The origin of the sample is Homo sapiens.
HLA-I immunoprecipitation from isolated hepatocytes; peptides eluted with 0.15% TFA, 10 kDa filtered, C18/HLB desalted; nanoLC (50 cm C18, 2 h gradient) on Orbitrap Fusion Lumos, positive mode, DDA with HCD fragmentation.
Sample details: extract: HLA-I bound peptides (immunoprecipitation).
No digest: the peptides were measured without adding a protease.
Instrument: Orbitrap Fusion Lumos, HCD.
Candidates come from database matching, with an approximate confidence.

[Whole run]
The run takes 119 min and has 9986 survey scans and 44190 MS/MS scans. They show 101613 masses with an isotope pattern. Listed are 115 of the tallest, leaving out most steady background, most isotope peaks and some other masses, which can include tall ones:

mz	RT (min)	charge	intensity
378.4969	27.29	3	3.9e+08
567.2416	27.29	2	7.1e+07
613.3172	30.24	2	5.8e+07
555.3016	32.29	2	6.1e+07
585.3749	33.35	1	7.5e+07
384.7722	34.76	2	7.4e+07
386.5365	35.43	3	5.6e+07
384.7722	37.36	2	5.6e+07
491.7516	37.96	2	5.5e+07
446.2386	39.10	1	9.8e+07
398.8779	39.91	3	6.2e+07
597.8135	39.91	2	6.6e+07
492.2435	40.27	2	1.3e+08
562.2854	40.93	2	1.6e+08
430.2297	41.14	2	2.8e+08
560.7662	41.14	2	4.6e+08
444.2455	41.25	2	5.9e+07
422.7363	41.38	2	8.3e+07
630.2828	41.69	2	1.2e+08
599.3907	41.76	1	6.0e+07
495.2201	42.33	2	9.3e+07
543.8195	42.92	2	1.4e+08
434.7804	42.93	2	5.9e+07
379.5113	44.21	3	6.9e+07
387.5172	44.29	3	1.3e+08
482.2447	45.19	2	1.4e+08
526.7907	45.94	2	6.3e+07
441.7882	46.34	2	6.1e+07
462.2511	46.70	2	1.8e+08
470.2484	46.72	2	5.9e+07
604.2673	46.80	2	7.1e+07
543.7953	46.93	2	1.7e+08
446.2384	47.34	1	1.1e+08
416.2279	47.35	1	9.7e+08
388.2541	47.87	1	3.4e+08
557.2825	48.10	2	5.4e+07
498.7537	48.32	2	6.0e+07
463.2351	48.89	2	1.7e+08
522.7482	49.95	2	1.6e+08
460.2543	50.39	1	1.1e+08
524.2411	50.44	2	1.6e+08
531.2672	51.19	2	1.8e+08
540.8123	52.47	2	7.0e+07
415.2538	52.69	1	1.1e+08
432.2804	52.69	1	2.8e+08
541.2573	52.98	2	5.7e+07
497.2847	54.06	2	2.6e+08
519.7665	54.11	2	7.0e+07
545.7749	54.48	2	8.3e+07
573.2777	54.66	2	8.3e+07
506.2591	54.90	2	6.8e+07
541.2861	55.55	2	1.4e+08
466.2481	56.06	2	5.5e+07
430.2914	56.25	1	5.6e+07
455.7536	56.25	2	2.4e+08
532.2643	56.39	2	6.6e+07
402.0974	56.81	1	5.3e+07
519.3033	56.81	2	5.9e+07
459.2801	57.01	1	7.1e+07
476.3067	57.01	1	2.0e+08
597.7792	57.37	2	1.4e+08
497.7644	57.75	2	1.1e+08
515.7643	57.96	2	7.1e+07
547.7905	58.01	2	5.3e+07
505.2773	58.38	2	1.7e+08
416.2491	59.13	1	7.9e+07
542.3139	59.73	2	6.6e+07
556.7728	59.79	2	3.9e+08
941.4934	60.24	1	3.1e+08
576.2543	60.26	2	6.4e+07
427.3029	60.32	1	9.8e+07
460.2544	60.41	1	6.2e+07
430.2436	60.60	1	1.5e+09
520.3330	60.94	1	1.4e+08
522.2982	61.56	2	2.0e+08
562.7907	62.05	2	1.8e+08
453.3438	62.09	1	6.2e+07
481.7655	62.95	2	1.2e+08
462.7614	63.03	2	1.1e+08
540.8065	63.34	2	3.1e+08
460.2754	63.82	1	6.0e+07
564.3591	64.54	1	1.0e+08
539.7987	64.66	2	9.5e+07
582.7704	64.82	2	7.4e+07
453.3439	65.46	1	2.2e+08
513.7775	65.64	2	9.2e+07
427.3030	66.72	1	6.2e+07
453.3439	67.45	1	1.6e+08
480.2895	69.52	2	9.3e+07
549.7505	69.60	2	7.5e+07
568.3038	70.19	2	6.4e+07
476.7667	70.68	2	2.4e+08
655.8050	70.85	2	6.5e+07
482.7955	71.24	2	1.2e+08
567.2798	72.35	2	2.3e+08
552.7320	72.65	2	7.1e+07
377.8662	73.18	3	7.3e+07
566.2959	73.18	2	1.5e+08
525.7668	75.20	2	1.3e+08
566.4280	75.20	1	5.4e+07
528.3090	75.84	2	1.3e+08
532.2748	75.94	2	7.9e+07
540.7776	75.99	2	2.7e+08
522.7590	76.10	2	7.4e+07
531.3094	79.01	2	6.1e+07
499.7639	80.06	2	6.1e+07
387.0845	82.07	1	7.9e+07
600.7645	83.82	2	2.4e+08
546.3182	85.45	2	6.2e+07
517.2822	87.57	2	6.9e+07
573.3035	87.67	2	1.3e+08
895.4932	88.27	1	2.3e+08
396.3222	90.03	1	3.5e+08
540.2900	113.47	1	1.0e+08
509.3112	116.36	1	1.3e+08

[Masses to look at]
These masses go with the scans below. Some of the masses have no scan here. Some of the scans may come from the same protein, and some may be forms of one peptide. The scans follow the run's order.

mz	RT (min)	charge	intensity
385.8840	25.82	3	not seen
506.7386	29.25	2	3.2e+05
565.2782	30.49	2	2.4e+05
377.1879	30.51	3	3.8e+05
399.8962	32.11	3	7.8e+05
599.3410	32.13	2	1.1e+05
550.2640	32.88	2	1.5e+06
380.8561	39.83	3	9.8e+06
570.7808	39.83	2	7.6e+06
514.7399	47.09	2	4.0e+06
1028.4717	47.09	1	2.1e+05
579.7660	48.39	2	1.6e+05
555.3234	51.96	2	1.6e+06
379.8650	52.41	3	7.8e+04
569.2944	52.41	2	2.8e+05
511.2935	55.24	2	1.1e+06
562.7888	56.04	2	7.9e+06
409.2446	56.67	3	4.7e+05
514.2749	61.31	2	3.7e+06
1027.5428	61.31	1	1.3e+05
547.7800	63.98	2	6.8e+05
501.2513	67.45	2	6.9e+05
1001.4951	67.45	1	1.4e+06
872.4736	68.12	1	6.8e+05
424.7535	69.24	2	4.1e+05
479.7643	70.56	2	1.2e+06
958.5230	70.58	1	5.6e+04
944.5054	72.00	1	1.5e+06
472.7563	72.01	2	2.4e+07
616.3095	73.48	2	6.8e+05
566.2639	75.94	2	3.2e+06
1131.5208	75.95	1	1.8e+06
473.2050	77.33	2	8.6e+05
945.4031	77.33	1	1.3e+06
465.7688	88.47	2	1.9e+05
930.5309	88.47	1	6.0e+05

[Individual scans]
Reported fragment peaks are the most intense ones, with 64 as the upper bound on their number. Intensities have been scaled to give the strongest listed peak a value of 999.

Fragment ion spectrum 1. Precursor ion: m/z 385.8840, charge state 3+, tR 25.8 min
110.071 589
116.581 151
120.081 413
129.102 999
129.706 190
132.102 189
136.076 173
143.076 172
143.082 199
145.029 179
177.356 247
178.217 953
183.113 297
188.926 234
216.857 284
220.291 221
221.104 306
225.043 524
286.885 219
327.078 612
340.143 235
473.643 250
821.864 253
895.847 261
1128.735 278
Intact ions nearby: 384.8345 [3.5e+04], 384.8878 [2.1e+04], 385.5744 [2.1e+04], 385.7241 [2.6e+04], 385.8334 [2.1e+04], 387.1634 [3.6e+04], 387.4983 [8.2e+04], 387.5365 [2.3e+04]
Annotated peaks: none
Candidate: unidentified

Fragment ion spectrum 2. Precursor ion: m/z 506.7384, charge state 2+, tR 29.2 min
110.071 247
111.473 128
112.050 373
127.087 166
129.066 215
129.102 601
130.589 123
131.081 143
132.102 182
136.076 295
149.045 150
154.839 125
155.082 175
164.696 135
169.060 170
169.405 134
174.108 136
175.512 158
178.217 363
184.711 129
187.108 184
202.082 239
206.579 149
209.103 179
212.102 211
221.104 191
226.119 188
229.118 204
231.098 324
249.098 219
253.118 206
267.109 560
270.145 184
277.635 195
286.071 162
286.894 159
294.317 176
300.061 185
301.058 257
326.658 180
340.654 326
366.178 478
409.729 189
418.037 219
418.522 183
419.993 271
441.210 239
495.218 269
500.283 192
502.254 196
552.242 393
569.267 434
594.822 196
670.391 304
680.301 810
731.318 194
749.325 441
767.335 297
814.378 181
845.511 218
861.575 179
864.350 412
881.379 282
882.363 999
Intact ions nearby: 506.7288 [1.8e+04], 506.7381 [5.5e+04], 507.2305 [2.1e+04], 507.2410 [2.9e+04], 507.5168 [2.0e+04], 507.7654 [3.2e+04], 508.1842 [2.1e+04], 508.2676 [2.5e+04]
Annotated peaks: 132.102: y1 +L | 267.109: b2 +EH | 366.178: b3 +V | 495.218: b4 +E | 552.242: b5 +G | 680.301: b6 +Q | 340.654: b6++ | 767.335: b7 +S | 881.379: b8 +N | 229.118: y2-NH3 | 249.098: b2-H2O | 749.325: b7-H2O | 864.350: b8-NH3 | 110.071: Imm-H
Candidate: EHVEGQSNL
Estimated confidence: 99%

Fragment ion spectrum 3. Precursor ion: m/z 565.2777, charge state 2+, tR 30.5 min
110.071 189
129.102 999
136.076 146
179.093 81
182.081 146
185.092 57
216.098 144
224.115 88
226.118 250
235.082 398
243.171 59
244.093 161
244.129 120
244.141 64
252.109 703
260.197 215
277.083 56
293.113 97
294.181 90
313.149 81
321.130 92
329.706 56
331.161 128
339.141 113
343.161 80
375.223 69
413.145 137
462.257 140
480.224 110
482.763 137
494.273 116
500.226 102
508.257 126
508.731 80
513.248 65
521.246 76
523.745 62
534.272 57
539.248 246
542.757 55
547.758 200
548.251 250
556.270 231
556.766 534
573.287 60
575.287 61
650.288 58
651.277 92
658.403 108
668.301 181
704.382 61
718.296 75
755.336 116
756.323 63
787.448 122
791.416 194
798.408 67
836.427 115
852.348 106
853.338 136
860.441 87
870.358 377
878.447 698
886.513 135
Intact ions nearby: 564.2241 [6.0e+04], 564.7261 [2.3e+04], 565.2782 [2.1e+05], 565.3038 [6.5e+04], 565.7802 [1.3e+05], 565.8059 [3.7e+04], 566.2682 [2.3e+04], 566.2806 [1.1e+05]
Annotated peaks: 260.197: y2 +KI | 375.223: y3 +D | 462.257: y4 +S | 704.382: y6 +IE | 791.416: y7 +S | 878.447: y8 +S | 508.257: y9++ +H | 252.109: b2 +NH | 339.141: b3 +S | 668.301: b6 +SIE | 755.336: b7 +S | 870.358: b8 +D | 243.171: y2-NH3 | 573.287: y5-H2O | 860.441: y8-H2O | 235.082: b2-NH3 | 321.130: b3-H2O | 521.246: b5-H2O | 650.288: b6-H2O | 651.277: b6-NH3 | 852.348: b8-H2O | 853.338: b8-NH3 | 224.115: a2 | 556.270: precursor-H2O++ | 556.766: precursor-NH3++ | 244.129: internal-DK | 313.149: internal-SDK-H2O | 331.161: internal-SDK | 110.071: Imm-H
Candidate: NHSSIESDKI
Estimated confidence: 99%

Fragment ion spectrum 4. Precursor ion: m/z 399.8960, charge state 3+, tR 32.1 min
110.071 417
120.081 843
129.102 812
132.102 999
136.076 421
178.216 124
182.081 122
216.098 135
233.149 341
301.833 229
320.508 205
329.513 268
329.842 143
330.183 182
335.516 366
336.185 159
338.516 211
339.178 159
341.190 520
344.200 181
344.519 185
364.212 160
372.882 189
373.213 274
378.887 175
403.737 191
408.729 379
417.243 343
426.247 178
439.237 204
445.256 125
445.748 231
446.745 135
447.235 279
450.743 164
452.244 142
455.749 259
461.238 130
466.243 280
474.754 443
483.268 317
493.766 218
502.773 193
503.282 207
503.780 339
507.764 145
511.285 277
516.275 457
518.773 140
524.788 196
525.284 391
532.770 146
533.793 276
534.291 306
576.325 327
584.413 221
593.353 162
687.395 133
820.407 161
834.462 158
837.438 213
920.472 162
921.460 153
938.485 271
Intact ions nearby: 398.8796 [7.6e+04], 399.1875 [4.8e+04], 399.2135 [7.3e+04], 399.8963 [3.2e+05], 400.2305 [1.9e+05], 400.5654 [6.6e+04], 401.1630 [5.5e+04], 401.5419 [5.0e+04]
Annotated peaks: 132.102: y1 +L | 233.149: y2 +T | 576.325: b4 | 426.247: b6++ +KF | 483.268: b7++ +N | 533.793: b8++ +T | 687.395: b5-NH3 | 344.200: b5-NH3++ | 834.462: b6-NH3 | 417.243: b6-H2O++ | 474.754: b7-NH3++ | 524.788: b8-H2O++ | 525.284: b8-NH3++ | 120.081: Imm-F | 136.076: Imm-Y | 534.291: b8++ isotope
Candidate: KYRQKFNTL
Estimated confidence: 99%

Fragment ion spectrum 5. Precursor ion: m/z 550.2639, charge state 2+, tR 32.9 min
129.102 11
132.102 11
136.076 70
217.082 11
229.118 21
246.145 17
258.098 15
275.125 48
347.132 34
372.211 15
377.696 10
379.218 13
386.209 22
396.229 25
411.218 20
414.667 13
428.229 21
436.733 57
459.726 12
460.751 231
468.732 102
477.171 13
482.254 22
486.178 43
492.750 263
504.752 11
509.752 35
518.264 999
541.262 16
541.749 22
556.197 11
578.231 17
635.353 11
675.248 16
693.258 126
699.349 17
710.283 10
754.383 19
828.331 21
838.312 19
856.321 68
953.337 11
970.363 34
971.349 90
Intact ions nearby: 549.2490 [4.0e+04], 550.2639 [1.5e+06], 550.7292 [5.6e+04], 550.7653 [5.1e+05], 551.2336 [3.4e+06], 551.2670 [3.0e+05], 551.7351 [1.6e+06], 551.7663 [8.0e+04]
Annotated peaks: 699.349: y5 | 428.229: y6++ +R | 492.750: y7++ +E | 386.209: b6++ | 459.726: b7++ +M[Oxidation] | 635.353: y5-CH4SO | 396.229: y6-CH4SO++ | 460.751: y7-CH4SO++ | 754.383: b6-NH3 | 377.696: b6-NH3++ | 217.082: a2 | 518.264: precursor-CH4SO++ | 541.262: precursor-H2O++ | 541.749: precursor-NH3++ | 136.076: Imm-Y
Candidate: DERLTRM[Oxidation]Y
Estimated confidence: 99%
Apparently also in the isolation window: HHSSEDYNL, 2+, precursor 551.23. Ions: 132.102: y1 | 246.145: y2 | 275.125: b2 | 578.231: b5 | 693.258: b6 | 856.321: b7 | 970.363: b8

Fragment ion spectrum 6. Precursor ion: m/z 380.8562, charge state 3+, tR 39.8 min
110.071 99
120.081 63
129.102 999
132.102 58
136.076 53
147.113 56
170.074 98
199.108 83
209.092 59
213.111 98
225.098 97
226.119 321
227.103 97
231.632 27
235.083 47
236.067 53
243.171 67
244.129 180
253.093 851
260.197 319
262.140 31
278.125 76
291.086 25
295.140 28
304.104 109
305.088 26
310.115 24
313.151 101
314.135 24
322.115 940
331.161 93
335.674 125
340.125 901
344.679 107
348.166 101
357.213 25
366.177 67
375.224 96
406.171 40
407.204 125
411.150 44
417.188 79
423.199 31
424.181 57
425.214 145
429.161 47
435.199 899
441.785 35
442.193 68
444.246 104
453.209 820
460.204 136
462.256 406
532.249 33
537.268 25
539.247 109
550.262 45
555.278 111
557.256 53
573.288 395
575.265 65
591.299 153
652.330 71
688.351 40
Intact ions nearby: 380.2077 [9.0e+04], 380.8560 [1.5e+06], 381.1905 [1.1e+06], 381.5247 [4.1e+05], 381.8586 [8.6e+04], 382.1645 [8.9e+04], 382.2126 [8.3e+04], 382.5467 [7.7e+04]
Annotated peaks: 132.102: y1 +I | 260.197: y2 +K | 375.224: y3 +D | 462.256: y4 +S | 231.632: y4++ | 591.299: y5 +E | 688.351: y6 +P | 344.679: y6++ | 253.093: b2 +DH | 340.125: b3 +S | 453.209: b4 +L | 550.262: b5 +P | 243.171: y2-NH3 | 357.213: y3-H2O | 444.246: y4-H2O | 573.288: y5-H2O | 335.674: y6-H2O++ | 235.083: b2-H2O | 322.115: b3-H2O | 435.199: b4-H2O | 532.249: b5-H2O | 225.098: a2 | 425.214: a4 | 199.108: internal-PE-CO | 209.092: internal-PE-H2O | 227.103: internal-PE | 244.129: internal-DK | 313.151: internal-SDK-H2O | 314.135: internal-PES | 331.161: internal-SDK | 429.161: internal-PESD | 460.204: internal-ESDK | 557.256: internal-PESDK | 110.071: Imm-H
Candidate: DHSLPESDKI
Estimated confidence: 99%

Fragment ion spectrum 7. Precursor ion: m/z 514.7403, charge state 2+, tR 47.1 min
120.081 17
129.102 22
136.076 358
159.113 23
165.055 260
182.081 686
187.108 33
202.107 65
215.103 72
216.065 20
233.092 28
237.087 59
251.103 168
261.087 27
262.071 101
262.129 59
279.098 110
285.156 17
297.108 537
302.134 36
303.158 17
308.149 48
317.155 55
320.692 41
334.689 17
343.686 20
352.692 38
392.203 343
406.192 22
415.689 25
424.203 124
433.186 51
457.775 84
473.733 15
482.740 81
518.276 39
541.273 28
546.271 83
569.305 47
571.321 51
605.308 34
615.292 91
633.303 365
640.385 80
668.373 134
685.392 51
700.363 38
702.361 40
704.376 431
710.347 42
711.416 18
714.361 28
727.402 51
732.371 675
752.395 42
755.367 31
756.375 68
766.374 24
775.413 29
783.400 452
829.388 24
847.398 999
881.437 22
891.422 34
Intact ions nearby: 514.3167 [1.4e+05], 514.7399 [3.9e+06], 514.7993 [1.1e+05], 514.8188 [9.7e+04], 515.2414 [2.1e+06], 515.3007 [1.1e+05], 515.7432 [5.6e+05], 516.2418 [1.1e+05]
Annotated peaks: 182.081: y1 +Y | 297.108: y2 +D | 752.395: y6 | 881.437: y7 +E | 433.186: b3 +M[Oxidation]ER | 546.271: b4 +L | 633.303: b5 +S | 317.155: b5++ | 732.371: b6 +V | 847.398: b7 +D | 424.203: b7++ | 279.098: y2-H2O | 569.305: b5-CH4SO | 615.292: b5-H2O | 308.149: b5-H2O++ | 668.373: b6-CH4SO | 714.361: b6-H2O | 783.400: b7-CH4SO | 829.388: b7-H2O | 415.689: b7-NH3++ | 518.276: a4 | 605.308: a5 | 704.376: a6 | 482.740: precursor-CH4SO++ | 159.113: internal-SV-CO | 187.108: internal-SV | 215.103: internal-VD | 302.134: internal-SVD | 136.076: Imm-Y
Candidate: M[Oxidation]ERLSVDY
Estimated confidence: 99%

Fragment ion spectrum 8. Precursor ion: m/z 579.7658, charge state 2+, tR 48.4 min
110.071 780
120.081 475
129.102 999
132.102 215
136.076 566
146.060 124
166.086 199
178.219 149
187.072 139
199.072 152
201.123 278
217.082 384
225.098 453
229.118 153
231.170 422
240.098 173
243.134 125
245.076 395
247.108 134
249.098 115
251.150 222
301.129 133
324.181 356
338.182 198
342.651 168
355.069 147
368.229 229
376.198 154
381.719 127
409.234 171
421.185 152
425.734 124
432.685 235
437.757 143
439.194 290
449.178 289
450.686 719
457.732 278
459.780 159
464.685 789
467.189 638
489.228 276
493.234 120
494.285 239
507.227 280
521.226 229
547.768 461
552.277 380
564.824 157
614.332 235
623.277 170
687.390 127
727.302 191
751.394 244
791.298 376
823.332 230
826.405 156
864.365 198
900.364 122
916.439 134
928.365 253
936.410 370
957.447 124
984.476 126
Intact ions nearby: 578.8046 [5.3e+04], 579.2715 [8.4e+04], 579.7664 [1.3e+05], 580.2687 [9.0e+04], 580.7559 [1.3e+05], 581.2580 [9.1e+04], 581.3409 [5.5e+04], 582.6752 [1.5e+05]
Annotated peaks: 231.170: y2 +LV | 368.229: y3 +H | 614.332: y5 +M[Oxidation]V | 751.394: y6 +H | 376.198: y6++ | 457.732: y7++ +Y | 245.076: b2 +DE | 791.298: b6 | 928.365: b7 +H | 464.685: b7++ | 521.226: b8++ +L | 687.390: y6-CH4SO | 425.734: y7-CH4SO++ | 727.302: b6-CH4SO | 864.365: b7-CH4SO | 217.082: a2 | 900.364: a7 | 547.768: precursor-CH4SO++ | 110.071: Imm-H | 136.076: Imm-Y
Candidate: DEYHM[Oxidation]VHLV
Estimated confidence: 99%

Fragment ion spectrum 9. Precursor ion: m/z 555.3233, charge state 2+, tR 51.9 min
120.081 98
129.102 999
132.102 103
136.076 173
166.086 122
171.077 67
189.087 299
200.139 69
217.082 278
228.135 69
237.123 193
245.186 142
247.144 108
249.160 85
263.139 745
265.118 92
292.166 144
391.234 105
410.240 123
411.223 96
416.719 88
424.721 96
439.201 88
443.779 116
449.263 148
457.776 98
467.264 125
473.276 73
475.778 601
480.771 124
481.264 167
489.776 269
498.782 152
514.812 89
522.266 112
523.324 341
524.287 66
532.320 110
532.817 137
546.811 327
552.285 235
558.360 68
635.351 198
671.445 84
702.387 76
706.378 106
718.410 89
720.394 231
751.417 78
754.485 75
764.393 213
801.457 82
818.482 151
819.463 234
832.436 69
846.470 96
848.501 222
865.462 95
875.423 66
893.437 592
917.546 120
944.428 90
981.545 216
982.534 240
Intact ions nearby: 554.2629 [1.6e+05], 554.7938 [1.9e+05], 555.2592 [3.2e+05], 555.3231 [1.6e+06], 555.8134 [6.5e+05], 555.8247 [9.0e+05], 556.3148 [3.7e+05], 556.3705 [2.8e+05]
Annotated peaks: 132.102: y1 +I | 245.186: y2 +L | 558.360: y5 +KAN | 671.445: y6 +L | 818.482: y7 +M[Oxidation] | 981.545: y8 +Y | 292.166: b2 +KY | 439.201: b3 +M[Oxidation] | 552.285: b4 +L | 751.417: b6 +KA | 865.462: b7 +N | 489.776: b8++ +L | 754.485: y7-CH4SO | 801.457: y7-NH3 | 917.546: y8-CH4SO | 424.721: b7-NH3++ | 480.771: b8-H2O++ | 481.264: b8-NH3++ | 524.287: a4 | 523.324: precursor-CH4SO++ | 546.811: precursor-NH3++ | 136.076: Imm-Y
Candidate: KYM[Oxidation]LKANLI
Estimated confidence: 99%
Apparently also in the isolation window: SEEEIREAF, 2+, precursor 555.26. Ions: 166.086: y1 | 217.082: b2 | 237.123: y2 | 522.266: y4 | 635.351: y5 | 764.393: y6 | 893.437: y7 | 944.428: b8

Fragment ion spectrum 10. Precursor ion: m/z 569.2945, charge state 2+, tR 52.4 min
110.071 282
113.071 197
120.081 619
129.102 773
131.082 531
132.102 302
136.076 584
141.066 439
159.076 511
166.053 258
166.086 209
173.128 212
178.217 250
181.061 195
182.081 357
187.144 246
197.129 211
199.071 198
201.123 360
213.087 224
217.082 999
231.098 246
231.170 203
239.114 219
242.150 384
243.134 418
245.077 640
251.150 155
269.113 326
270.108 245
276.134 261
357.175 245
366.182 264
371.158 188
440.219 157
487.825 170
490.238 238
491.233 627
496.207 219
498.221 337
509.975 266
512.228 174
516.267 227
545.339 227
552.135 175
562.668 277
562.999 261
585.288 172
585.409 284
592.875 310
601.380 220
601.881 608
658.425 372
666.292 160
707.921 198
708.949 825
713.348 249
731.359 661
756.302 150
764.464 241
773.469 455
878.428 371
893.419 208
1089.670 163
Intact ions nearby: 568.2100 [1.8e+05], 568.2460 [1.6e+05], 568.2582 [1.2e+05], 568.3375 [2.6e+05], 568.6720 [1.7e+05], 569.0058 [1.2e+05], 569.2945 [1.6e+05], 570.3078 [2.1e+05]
Annotated peaks: 132.102: y1 +L | 516.267: b4 | 731.359: b6 +SQ | 366.182: b6++ | 878.428: b7 +F | 242.150: y2-H2O | 243.134: y2-NH3 | 585.288: b5-H2O | 713.348: b6-H2O | 357.175: b6-H2O++ | 110.071: Imm-H | 120.081: Imm-F
Candidate: HHQLSQFQL
Estimated confidence: 85%

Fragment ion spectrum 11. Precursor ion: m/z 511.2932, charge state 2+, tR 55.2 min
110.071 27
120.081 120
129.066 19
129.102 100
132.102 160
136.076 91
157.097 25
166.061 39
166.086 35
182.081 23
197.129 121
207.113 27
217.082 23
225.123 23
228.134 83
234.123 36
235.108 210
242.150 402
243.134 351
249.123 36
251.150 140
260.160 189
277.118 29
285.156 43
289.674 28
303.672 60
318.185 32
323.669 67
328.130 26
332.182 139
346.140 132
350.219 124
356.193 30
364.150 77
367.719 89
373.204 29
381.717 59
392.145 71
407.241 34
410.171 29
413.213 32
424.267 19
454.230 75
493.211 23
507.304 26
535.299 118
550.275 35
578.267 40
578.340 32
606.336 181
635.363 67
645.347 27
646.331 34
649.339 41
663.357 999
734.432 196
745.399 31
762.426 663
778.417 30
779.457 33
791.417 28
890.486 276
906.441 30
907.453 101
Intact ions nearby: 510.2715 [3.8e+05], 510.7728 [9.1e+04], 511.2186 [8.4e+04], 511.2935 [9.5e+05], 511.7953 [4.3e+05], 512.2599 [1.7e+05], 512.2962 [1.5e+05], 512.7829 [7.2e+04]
Annotated peaks: 132.102: y1 +I | 260.160: y2 +Q | 251.150: b2 +IH | 350.219: b3 +V | 407.241: b4 +G | 535.299: b5 +Q | 606.336: b6 +A | 303.672: b6++ | 663.357: b7 +G | 332.182: b7++ | 762.426: b8 +V | 381.717: b8++ | 890.486: b9 +Q | 242.150: y2-H2O | 243.134: y2-NH3 | 645.347: b7-H2O | 646.331: b7-NH3 | 323.669: b7-NH3++ | 745.399: b8-NH3 | 373.204: b8-NH3++ | 507.304: a5 | 578.340: a6 | 635.363: a7 | 734.432: a8 | 129.066: internal-AG | 129.102: internal-VG-CO | 157.097: internal-VG | 228.134: internal-VQ | 285.156: internal-VGQ | 356.193: internal-VGQA | 110.071: Imm-H
Candidate: IHVGQAGVQI
Estimated confidence: 99%

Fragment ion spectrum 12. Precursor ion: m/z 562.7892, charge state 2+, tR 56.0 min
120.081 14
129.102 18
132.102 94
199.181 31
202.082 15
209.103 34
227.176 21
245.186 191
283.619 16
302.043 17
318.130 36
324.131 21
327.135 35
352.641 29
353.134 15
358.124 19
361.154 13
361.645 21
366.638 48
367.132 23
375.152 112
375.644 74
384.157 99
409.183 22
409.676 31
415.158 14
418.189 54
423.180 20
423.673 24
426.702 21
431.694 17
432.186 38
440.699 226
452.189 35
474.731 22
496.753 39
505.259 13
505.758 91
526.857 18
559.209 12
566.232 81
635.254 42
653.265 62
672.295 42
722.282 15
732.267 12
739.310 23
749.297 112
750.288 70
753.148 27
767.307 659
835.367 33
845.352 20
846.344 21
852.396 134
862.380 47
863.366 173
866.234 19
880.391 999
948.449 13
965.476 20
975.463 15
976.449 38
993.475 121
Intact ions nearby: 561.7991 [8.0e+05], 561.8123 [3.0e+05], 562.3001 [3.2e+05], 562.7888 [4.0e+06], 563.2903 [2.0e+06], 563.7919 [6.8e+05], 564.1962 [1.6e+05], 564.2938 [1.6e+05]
Annotated peaks: 132.102: y1 +I | 245.186: y2 +L | 209.103: b2 +AH | 324.131: b3 +D | 452.189: b4 +Q | 566.232: b5 +N | 283.619: b5++ | 653.265: b6 +S | 327.135: b6++ | 767.307: b7 +N | 384.157: b7++ | 880.391: b8 +L | 440.699: b8++ | 993.475: b9 +L | 227.176: y2-H2O | 635.254: b6-H2O | 318.130: b6-H2O++ | 749.297: b7-H2O | 750.288: b7-NH3 | 375.152: b7-H2O++ | 375.644: b7-NH3++ | 862.380: b8-H2O | 863.366: b8-NH3 | 431.694: b8-H2O++ | 432.186: b8-NH3++ | 975.463: b9-H2O | 976.449: b9-NH3 | 739.310: a7 | 852.396: a8 | 965.476: a9 | 202.082: internal-NS
Candidate: AHDQNSNLLI
Estimated confidence: 99%

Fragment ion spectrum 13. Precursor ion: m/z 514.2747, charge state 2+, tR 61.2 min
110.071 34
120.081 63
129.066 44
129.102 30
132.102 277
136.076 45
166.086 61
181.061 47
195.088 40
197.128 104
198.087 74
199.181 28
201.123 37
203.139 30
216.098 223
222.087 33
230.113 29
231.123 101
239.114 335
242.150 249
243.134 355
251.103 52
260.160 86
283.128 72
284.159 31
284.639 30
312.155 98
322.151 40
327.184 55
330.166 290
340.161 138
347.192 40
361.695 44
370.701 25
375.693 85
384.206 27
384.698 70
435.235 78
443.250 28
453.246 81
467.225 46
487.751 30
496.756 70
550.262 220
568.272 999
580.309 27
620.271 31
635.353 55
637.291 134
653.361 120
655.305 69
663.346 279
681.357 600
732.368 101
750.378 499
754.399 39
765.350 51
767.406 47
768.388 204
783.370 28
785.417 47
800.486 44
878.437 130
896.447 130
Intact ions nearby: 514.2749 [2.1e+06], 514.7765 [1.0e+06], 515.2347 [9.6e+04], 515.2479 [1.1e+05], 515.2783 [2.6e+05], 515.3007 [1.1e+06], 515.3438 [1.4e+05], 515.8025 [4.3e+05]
Annotated peaks: 132.102: y1 +L | 260.160: y2 +Q | 347.192: y3 +S | 239.114: b2 +TH | 340.161: b3 +T | 453.246: b4 +L | 568.272: b5 +D | 284.639: b5++ | 681.357: b6 +I | 768.388: b7 +S | 384.698: b7++ | 896.447: b8 +Q | 242.150: y2-H2O | 243.134: y2-NH3 | 330.166: y3-NH3 | 443.250: y4-NH3 | 322.151: b3-H2O | 435.235: b4-H2O | 550.262: b5-H2O | 663.346: b6-H2O | 750.378: b7-H2O | 375.693: b7-H2O++ | 878.437: b8-H2O | 653.361: a6 | 198.087: internal-SQ-H2O | 201.123: internal-IS | 216.098: internal-SQ | 467.225: internal-HTLD | 110.071: Imm-H
Candidate: THTLDISQL
Estimated confidence: 99%

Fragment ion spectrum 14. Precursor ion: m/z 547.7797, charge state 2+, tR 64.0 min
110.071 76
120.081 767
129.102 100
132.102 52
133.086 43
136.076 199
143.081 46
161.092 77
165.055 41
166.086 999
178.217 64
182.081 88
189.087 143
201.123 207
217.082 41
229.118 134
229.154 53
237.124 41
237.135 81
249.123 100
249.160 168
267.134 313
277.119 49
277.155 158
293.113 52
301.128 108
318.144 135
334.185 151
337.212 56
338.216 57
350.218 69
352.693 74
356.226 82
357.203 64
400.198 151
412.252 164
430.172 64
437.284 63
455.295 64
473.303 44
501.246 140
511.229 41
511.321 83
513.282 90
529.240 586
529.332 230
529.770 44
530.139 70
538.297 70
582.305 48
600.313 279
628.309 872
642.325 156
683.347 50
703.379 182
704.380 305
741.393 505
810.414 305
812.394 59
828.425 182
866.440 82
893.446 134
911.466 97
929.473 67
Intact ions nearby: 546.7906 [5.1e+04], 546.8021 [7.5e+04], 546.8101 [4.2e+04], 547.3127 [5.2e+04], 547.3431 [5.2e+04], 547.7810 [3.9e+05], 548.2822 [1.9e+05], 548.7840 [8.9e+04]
Annotated peaks: 166.086: y1 +F | 267.134: y2 +T | 703.379: y6 | 866.440: y7 +Y | 229.118: b2 +VE | 529.240: b4 +YH | 628.309: b5 +V | 741.393: b6 +I | 828.425: b7 +S | 929.473: b8 +T | 249.123: y2-H2O | 511.229: b4-H2O | 810.414: b7-H2O | 911.466: b8-H2O | 201.123: a2 | 501.246: a4 | 600.313: a5 | 161.092: internal-ST-CO | 189.087: internal-ST | 237.135: internal-HV | 293.113: internal-EY | 301.128: internal-YH | 350.218: internal-HVI | 400.198: internal-YHV | 430.172: internal-EYH | 513.282: internal-YHVI | 110.071: Imm-H | 120.081: Imm-F | 136.076: Imm-Y
Candidate: VEYHVISTF
Estimated confidence: 99%

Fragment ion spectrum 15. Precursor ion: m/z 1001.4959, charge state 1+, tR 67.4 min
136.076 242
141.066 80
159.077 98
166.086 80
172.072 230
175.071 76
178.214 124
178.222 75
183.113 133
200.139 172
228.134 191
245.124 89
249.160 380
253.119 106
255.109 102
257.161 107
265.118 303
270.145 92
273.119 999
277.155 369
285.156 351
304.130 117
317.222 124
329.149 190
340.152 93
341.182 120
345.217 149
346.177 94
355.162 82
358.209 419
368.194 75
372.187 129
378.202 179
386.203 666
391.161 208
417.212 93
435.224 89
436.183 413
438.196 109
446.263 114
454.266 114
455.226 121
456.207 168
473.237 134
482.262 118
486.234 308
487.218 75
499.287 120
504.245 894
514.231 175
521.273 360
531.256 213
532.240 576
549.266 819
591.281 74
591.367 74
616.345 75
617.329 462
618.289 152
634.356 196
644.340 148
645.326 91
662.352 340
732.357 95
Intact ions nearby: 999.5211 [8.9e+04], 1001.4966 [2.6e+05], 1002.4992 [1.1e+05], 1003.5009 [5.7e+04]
Annotated peaks: 166.086: y1 +F | 253.119: y2 +S | 340.152: y3 +S | 277.155: b2 +IY | 378.202: b3 +T | 435.224: b4 +G | 549.266: b5 +N | 662.352: b6 +I | 417.212: b4-H2O | 531.256: b5-H2O | 532.240: b5-NH3 | 644.340: b6-H2O | 645.326: b6-NH3 | 732.357: b7-NH3 | 249.160: a2 | 521.273: a5 | 634.356: a6 | 255.109: internal-TGN-H2O | 273.119: internal-TGN | 285.156: internal-GNI | 372.187: internal-GNIS | 386.203: internal-TGNI | 436.183: internal-YTGN | 136.076: Imm-Y
Candidate: IYTGNISSF
Estimated confidence: 99%

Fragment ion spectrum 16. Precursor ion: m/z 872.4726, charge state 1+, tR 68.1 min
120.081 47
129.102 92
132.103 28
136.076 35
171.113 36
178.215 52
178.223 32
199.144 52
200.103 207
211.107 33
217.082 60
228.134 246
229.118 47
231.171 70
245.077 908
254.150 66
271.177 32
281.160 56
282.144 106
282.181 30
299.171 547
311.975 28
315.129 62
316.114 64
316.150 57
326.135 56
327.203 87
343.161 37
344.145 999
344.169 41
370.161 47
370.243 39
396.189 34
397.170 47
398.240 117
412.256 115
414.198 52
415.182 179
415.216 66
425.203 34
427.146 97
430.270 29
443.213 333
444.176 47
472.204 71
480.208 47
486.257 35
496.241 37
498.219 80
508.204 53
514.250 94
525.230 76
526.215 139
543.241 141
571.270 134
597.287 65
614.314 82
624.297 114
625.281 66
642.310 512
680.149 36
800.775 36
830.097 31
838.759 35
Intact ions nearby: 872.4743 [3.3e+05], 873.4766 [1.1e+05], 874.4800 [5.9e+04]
Annotated peaks: 132.103: y1 +L | 231.171: y2 +V | 430.270: y4 +QA | 245.077: b2 +DE | 344.145: b3 +V | 443.213: b4 +V | 571.270: b5 +Q | 642.310: b6 +A | 412.256: y4-H2O | 425.203: b4-H2O | 624.297: b6-H2O | 625.281: b6-NH3 | 217.082: a2 | 316.150: a3 | 415.216: a4 | 614.314: a6 | 171.113: internal-AV | 199.144: internal-VV | 200.103: internal-QA | 211.107: internal-EV-H2O | 228.134: internal-VQ | 229.118: internal-EV | 299.171: internal-VQA | 327.203: internal-VVQ | 398.240: internal-VVQA
Candidate: DEVVQAVL
Estimated confidence: 99%

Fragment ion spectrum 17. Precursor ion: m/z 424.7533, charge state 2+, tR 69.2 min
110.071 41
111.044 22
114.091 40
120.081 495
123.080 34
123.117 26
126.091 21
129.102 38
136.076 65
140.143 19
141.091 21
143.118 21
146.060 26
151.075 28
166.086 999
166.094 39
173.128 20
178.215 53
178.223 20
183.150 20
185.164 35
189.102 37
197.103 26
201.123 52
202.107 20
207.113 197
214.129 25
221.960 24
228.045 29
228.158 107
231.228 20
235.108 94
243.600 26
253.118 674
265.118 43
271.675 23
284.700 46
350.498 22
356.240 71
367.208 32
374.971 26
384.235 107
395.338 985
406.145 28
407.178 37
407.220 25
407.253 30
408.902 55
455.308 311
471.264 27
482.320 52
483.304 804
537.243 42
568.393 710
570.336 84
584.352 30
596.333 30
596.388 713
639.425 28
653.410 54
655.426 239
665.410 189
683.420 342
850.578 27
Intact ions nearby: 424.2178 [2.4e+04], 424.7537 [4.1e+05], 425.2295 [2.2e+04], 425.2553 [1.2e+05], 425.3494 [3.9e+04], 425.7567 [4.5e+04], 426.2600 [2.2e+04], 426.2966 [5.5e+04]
Annotated peaks: 166.086: y1 +F | 253.118: y2 +S | 214.129: b2 +GR | 384.235: b4 +GI | 483.304: b5 +V | 596.388: b6 +I | 683.420: b7 +S | 235.108: y2-H2O | 197.103: b2-NH3 | 367.208: b4-NH3 | 665.410: b7-H2O | 356.240: a4 | 455.308: a5 | 568.393: a6 | 655.426: a7 | 173.128: internal-IS-CO | 201.123: internal-IS | 120.081: Imm-F
Candidate: GRGIVISF
Estimated confidence: 99%

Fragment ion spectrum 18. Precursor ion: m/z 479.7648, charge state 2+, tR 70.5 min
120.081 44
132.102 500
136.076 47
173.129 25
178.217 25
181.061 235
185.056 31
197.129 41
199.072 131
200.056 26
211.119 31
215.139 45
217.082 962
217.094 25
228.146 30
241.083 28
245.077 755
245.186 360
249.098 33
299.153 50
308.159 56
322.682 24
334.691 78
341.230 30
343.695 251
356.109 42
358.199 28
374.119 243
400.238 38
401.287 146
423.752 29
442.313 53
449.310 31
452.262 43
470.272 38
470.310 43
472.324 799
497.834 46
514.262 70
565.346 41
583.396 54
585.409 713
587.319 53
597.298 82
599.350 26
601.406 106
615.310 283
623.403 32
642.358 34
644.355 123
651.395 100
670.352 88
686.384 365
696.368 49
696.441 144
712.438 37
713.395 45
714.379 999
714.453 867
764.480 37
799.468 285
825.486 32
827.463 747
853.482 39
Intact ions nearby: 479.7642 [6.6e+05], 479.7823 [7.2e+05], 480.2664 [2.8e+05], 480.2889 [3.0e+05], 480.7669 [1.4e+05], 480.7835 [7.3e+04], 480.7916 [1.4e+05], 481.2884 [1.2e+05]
Annotated peaks: 132.102: y1 +L | 245.186: y2 +L | 401.287: y3 +R | 472.324: y4 +A | 585.409: y5 +I | 714.453: y6 +E | 245.077: b2 +DE | 374.119: b3 +E | 696.441: y6-H2O | 825.486: y7-H2O | 356.109: b3-H2O | 217.082: a2 | 228.146: internal-AR | 341.230: internal-IAR | 470.272: internal-EIAR
Candidate: DEEIARLL
Estimated confidence: 85%
Runners-up: DEEIALRI (15%)
Different peptides fit this precursor.

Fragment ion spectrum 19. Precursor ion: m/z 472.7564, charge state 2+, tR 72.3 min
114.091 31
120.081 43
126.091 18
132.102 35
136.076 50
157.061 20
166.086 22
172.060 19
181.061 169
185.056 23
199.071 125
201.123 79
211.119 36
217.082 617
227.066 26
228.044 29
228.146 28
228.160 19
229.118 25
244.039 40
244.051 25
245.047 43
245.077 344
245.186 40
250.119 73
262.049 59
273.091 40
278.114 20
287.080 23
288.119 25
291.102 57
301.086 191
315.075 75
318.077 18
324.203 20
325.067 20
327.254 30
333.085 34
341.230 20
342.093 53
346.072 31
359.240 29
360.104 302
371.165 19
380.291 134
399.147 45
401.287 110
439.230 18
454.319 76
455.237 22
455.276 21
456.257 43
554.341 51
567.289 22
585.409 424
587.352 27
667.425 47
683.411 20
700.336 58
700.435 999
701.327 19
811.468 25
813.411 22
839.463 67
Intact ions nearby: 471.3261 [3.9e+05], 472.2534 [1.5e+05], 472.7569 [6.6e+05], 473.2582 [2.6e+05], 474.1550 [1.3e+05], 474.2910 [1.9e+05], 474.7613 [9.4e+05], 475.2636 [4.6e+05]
Annotated peaks: 132.102: y1 +L | 245.186: y2 +L | 401.287: y3 +R | 585.409: y5 +IA | 700.435: y6 +D | 245.077: b2 +DE | 360.104: b3 +D | 813.411: b7 | 114.091: y1-H2O | 683.411: y6-NH3 | 811.468: y7-H2O | 227.066: b2-H2O | 342.093: b3-H2O | 217.082: a2 | 201.123: internal-DI-CO | 228.146: internal-AR | 229.118: internal-DI | 341.230: internal-IAR | 456.257: internal-DIAR
Candidate: DEDIARLL
Estimated confidence: 99%

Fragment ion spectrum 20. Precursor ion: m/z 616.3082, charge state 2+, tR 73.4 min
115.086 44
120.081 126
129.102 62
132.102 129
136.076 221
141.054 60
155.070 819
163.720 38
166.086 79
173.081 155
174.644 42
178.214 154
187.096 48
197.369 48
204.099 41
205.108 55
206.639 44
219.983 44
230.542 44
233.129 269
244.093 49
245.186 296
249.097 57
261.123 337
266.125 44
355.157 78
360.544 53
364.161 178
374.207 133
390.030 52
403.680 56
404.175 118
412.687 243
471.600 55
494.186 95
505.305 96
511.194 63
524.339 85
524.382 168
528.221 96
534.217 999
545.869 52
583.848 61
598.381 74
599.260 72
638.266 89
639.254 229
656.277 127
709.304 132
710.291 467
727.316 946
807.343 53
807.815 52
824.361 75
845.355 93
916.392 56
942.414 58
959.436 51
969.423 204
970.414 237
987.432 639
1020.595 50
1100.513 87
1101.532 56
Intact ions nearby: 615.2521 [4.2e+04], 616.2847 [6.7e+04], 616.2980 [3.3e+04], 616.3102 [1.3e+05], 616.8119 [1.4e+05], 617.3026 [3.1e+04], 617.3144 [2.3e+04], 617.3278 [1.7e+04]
Annotated peaks: 132.102: y1 +L | 245.186: y2 +L | 505.305: y4 +PY | 266.125: b2 +QH | 528.221: b4 +DF | 656.277: b5 +Q | 727.316: b6 +A | 364.161: b6++ | 824.361: b7 +P | 412.687: b7++ | 987.432: b8 +Y | 1100.513: b9 +L | 249.097: b2-NH3 | 511.194: b4-NH3 | 638.266: b5-H2O | 639.254: b5-NH3 | 709.304: b6-H2O | 710.291: b6-NH3 | 355.157: b6-H2O++ | 807.343: b7-NH3 | 403.680: b7-H2O++ | 404.175: b7-NH3++ | 969.423: b8-H2O | 970.414: b8-NH3 | 959.436: a8 | 233.129: internal-PY-CO | 261.123: internal-PY | 374.207: internal-PYL | 120.081: Imm-F | 136.076: Imm-Y
Candidate: QHDFQAPYLL
Estimated confidence: 99%

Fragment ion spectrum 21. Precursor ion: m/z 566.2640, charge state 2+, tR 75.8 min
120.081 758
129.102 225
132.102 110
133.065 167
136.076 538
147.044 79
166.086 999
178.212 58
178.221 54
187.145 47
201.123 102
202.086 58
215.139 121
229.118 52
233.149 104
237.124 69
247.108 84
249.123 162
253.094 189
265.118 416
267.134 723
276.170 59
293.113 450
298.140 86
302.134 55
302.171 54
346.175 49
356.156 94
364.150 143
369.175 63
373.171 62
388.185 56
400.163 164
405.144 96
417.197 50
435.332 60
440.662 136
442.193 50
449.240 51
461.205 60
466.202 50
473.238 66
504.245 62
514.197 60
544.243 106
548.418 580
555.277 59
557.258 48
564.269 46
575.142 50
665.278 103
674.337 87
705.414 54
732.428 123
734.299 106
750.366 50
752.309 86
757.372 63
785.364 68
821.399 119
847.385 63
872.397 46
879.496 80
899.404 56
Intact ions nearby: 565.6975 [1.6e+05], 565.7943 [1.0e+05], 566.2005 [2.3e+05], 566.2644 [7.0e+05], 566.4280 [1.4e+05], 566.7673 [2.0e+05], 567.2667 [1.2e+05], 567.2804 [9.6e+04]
Annotated peaks: 166.086: y1 +F | 267.134: y2 +T | 293.113: b2 +YE | 364.150: b3 +A | 665.278: b6 +SVD | 752.309: b7 +S | 249.123: y2-H2O | 449.240: y4-H2O | 564.269: y5-H2O | 750.366: y7-H2O | 821.399: y8-H2O | 734.299: b7-H2O | 847.385: b8-H2O | 265.118: a2 | 557.258: precursor-H2O++ | 187.145: internal-LT-CO | 201.123: internal-SL | 215.139: internal-LT | 302.134: internal-SVD | 302.171: internal-SLT | 373.171: internal-ASVD | 417.197: internal-DSLT | 120.081: Imm-F | 136.076: Imm-Y
Candidate: YEASVDSLTF
Estimated confidence: 95%

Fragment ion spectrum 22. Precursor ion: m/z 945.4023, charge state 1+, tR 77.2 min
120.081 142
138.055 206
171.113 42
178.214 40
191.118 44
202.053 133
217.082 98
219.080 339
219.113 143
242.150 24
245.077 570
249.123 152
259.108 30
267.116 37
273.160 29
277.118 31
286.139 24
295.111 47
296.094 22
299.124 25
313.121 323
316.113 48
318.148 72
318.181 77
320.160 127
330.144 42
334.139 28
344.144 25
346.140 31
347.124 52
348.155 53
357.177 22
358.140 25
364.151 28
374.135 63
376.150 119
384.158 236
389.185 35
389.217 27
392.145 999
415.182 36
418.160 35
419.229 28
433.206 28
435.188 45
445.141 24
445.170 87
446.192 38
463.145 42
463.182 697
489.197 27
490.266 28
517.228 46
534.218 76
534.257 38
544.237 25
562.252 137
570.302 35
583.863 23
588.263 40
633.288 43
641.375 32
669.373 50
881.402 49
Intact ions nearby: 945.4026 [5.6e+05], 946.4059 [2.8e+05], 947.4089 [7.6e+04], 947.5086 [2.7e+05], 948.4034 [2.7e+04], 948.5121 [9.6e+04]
Annotated peaks: 313.121: y2 +M[Oxidation]F | 384.158: y3 +A | 245.077: b2 +DE | 392.145: b3 +F | 463.182: b4 +A | 562.252: b5 +V | 633.288: b6 +A | 249.123: y2-CH4SO | 295.111: y2-H2O | 320.160: y3-CH4SO | 419.229: y4-CH4SO | 490.266: y5-CH4SO | 445.170: b4-H2O | 544.237: b5-H2O | 217.082: a2 | 364.151: a3 | 435.188: a4 | 534.257: a5 | 881.402: precursor-CH4SO | 171.113: internal-AV | 191.118: internal-FA-CO | 219.080: internal-AM[Oxidation] | 219.113: internal-FA | 242.150: internal-AVA | 259.108: internal-EF-H2O | 277.118: internal-EF | 318.148: internal-VAM[Oxidation] | 318.181: internal-FAV | 330.144: internal-EFA-H2O | 348.155: internal-EFA | 389.185: internal-AVAM[Oxidation] | 389.217: internal-FAVA | 120.081: Imm-F
Candidate: DEFAVAM[Oxidation]F
Estimated confidence: 99%

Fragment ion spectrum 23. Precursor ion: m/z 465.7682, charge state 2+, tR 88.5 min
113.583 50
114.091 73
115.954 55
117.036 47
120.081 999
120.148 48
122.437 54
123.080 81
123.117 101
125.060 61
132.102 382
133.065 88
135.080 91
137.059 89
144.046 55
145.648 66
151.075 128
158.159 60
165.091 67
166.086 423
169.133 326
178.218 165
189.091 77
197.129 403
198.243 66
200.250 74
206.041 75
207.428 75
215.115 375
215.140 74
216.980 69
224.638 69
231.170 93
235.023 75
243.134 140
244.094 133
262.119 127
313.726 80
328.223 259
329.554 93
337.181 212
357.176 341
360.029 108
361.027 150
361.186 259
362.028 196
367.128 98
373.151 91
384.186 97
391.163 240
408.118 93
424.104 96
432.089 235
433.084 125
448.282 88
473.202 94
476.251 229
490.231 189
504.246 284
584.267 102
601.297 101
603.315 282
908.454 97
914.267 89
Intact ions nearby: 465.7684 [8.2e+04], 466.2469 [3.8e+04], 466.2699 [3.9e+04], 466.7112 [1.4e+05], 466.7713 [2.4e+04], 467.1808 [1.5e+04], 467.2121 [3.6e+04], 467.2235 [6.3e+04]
Annotated peaks: 132.102: y1 +L | 231.170: y2 +V | 328.223: y3 +P | 243.134: b2 +IE | 357.176: b3 +N | 504.246: b4 +F | 603.315: b5 +V | 114.091: y1-H2O | 215.140: a2 | 476.251: a4 | 361.186: internal-NFV | 373.151: internal-ENF-H2O | 391.163: internal-ENF | 490.231: internal-ENFV | 120.081: Imm-F
Candidate: IENFVPVL
Estimated confidence: 99%

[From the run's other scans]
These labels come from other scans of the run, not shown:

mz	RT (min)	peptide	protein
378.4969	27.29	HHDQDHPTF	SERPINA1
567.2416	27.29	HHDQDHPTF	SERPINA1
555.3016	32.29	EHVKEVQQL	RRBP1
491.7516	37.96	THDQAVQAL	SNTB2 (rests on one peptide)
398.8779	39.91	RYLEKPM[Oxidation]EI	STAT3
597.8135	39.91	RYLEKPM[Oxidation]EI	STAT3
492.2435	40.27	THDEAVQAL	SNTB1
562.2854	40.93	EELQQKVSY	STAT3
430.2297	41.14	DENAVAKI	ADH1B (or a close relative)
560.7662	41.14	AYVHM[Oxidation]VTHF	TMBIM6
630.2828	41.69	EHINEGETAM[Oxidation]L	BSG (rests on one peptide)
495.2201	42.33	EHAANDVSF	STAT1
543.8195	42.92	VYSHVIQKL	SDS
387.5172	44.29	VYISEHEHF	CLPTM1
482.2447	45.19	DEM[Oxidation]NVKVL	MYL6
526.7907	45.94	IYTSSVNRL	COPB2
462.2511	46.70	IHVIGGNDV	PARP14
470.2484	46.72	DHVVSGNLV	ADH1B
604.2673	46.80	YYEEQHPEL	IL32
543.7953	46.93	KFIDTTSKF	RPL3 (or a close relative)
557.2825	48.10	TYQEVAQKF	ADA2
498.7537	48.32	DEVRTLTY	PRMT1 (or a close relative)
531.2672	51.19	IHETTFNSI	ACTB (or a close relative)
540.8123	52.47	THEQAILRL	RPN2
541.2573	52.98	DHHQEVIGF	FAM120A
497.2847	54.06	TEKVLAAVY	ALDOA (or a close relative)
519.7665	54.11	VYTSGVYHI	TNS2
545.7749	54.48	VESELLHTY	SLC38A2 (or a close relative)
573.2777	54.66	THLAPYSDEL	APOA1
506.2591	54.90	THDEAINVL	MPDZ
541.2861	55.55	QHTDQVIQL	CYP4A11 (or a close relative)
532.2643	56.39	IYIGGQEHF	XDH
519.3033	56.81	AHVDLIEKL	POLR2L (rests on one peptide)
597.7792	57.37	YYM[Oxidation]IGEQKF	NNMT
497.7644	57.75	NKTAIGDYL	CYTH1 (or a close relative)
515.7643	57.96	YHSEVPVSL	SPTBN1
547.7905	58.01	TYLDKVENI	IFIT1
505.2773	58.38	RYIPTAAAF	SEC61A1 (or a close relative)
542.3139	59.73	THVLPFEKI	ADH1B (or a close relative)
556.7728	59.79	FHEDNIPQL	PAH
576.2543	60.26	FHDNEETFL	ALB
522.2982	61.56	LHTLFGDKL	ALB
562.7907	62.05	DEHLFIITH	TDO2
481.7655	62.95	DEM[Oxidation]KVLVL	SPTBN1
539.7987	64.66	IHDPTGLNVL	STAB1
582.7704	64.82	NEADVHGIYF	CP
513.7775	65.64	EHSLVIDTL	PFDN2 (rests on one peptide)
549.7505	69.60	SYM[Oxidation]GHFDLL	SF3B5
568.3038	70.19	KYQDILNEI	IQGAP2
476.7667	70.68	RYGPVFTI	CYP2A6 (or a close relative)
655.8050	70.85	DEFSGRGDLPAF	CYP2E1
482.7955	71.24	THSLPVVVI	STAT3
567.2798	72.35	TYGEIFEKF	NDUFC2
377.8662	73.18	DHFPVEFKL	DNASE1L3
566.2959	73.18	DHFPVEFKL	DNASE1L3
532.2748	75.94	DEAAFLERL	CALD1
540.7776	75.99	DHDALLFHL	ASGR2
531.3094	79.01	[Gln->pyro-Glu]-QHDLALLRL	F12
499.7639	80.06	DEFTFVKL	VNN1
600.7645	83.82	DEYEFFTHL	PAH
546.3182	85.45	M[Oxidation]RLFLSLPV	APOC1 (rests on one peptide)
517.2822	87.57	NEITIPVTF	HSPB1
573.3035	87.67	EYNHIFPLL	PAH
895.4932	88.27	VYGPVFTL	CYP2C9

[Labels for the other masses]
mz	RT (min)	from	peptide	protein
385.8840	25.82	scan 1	no label	-
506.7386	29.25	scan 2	EHVEGQSNL	EPS15
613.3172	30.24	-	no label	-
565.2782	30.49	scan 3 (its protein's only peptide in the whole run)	NHSSIESDKI	TSPYL5 (rests on one peptide)
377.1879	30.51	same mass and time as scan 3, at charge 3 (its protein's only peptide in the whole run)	NHSSIESDKI	TSPYL5 (rests on one peptide)
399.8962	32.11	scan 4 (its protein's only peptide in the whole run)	KYRQKFNTL	ITSN2 (rests on one peptide)
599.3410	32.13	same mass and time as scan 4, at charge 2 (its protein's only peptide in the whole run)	KYRQKFNTL	ITSN2 (rests on one peptide)
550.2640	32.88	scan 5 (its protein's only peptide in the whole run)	DERLTRM[Oxidation]Y	TFR2 (rests on one peptide)
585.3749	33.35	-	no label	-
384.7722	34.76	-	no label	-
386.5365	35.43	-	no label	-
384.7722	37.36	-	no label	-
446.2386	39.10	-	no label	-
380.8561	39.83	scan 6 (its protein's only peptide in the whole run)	DHSLPESDKI	TSPYL1 (rests on one peptide)
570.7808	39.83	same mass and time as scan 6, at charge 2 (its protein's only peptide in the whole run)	DHSLPESDKI	TSPYL1 (rests on one peptide)
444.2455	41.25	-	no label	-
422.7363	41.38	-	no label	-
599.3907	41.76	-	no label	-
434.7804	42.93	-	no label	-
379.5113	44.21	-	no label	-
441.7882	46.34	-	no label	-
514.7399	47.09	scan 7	M[Oxidation]ERLSVDY	TUBA1B (or a close relative)
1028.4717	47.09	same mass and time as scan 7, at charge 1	M[Oxidation]ERLSVDY	TUBA1B (or a close relative)
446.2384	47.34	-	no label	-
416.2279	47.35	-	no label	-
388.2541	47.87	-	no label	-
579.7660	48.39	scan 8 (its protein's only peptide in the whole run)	DEYHM[Oxidation]VHLV	HERPUD2 (rests on one peptide)
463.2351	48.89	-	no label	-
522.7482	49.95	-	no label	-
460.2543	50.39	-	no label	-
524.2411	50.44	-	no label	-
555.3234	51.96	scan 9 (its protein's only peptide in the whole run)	KYM[Oxidation]LKANLI	NAA15 (rests on one peptide)
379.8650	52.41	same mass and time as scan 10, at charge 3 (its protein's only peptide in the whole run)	HHQLSQFQL	NEDD9 (rests on one peptide)
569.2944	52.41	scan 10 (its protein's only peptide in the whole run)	HHQLSQFQL	NEDD9 (rests on one peptide)
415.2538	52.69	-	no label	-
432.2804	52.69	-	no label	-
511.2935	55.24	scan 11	IHVGQAGVQI	TUBA1B (or a close relative)
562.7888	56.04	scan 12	AHDQNSNLLI	TGM2
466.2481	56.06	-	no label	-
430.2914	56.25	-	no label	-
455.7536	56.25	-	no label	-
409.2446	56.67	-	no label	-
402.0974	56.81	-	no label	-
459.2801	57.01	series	probably an ethoxylated polymer, in a series 44.026 Da apart in neutral mass	-
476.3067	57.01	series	probably an ethoxylated polymer, in a series 44.026 Da apart in neutral mass	-
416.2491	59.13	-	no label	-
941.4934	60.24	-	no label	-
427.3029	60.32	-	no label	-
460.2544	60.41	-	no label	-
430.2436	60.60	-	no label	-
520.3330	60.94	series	probably an ethoxylated polymer, in a series 44.026 Da apart in neutral mass	-
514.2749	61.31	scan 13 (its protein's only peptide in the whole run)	THTLDISQL	EFR3A (rests on one peptide)
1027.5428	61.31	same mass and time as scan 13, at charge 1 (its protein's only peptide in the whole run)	THTLDISQL	EFR3A (rests on one peptide)
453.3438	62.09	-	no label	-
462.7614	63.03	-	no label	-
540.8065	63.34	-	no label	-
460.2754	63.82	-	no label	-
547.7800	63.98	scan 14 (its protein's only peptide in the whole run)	VEYHVISTF	FAR1 (rests on one peptide)
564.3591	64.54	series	probably an ethoxylated polymer, in a series 44.026 Da apart in neutral mass	-
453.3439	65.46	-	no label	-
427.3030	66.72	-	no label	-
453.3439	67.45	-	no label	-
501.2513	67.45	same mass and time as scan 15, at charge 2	IYTGNISSF	GGH
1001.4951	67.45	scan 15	IYTGNISSF	GGH
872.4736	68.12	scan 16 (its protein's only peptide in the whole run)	DEVVQAVL	TOR2A (rests on one peptide)
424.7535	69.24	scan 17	GRGIVISF	EHHADH
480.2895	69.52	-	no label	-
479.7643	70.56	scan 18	DEEIARLL	CCDC50
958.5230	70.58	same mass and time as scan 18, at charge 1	DEEIARLL	CCDC50
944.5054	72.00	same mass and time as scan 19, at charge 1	DEDIARLL	CCDC50
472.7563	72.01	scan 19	DEDIARLL	CCDC50
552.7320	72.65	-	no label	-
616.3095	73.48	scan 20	QHDFQAPYLL	MICOS10
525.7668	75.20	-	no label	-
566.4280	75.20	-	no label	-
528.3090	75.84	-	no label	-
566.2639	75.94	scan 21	YEASVDSLTF	TGM2
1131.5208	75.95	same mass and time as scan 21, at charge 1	YEASVDSLTF	TGM2
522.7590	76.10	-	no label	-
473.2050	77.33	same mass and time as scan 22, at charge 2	DEFAVAM[Oxidation]F	EPS15
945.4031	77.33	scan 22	DEFAVAM[Oxidation]F	EPS15
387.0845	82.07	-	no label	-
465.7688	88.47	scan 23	IENFVPVL	FLII
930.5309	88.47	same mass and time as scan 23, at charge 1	IENFVPVL	FLII
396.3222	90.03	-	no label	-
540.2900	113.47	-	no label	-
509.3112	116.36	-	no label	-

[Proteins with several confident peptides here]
- Scans 2 and 22: 2 peptides of Epidermal growth factor receptor substrate 15 (EPS15, P42566). These scans cover residues 183-190 and 541-549 of its 896 residues.
- Scans 7 and 11: 2 peptides of Tubulin alpha-1B chain (TUBA1B, P68363). These scans cover residues 7-16 and 154-161 of its 451 residues. Each could also come from a close relative.
- Scans 12 and 21: 2 peptides of Protein-glutamine gamma-glutamyltransferase 2 (TGM2, P21980). These scans cover residues 50-59 and 304-313 of its 687 residues.
- Scans 18 and 19: 2 peptides of Coiled-coil domain-containing protein 50 (CCDC50, Q8IVM0). These scans cover residues 109-116 and 202-209 of its 306 residues.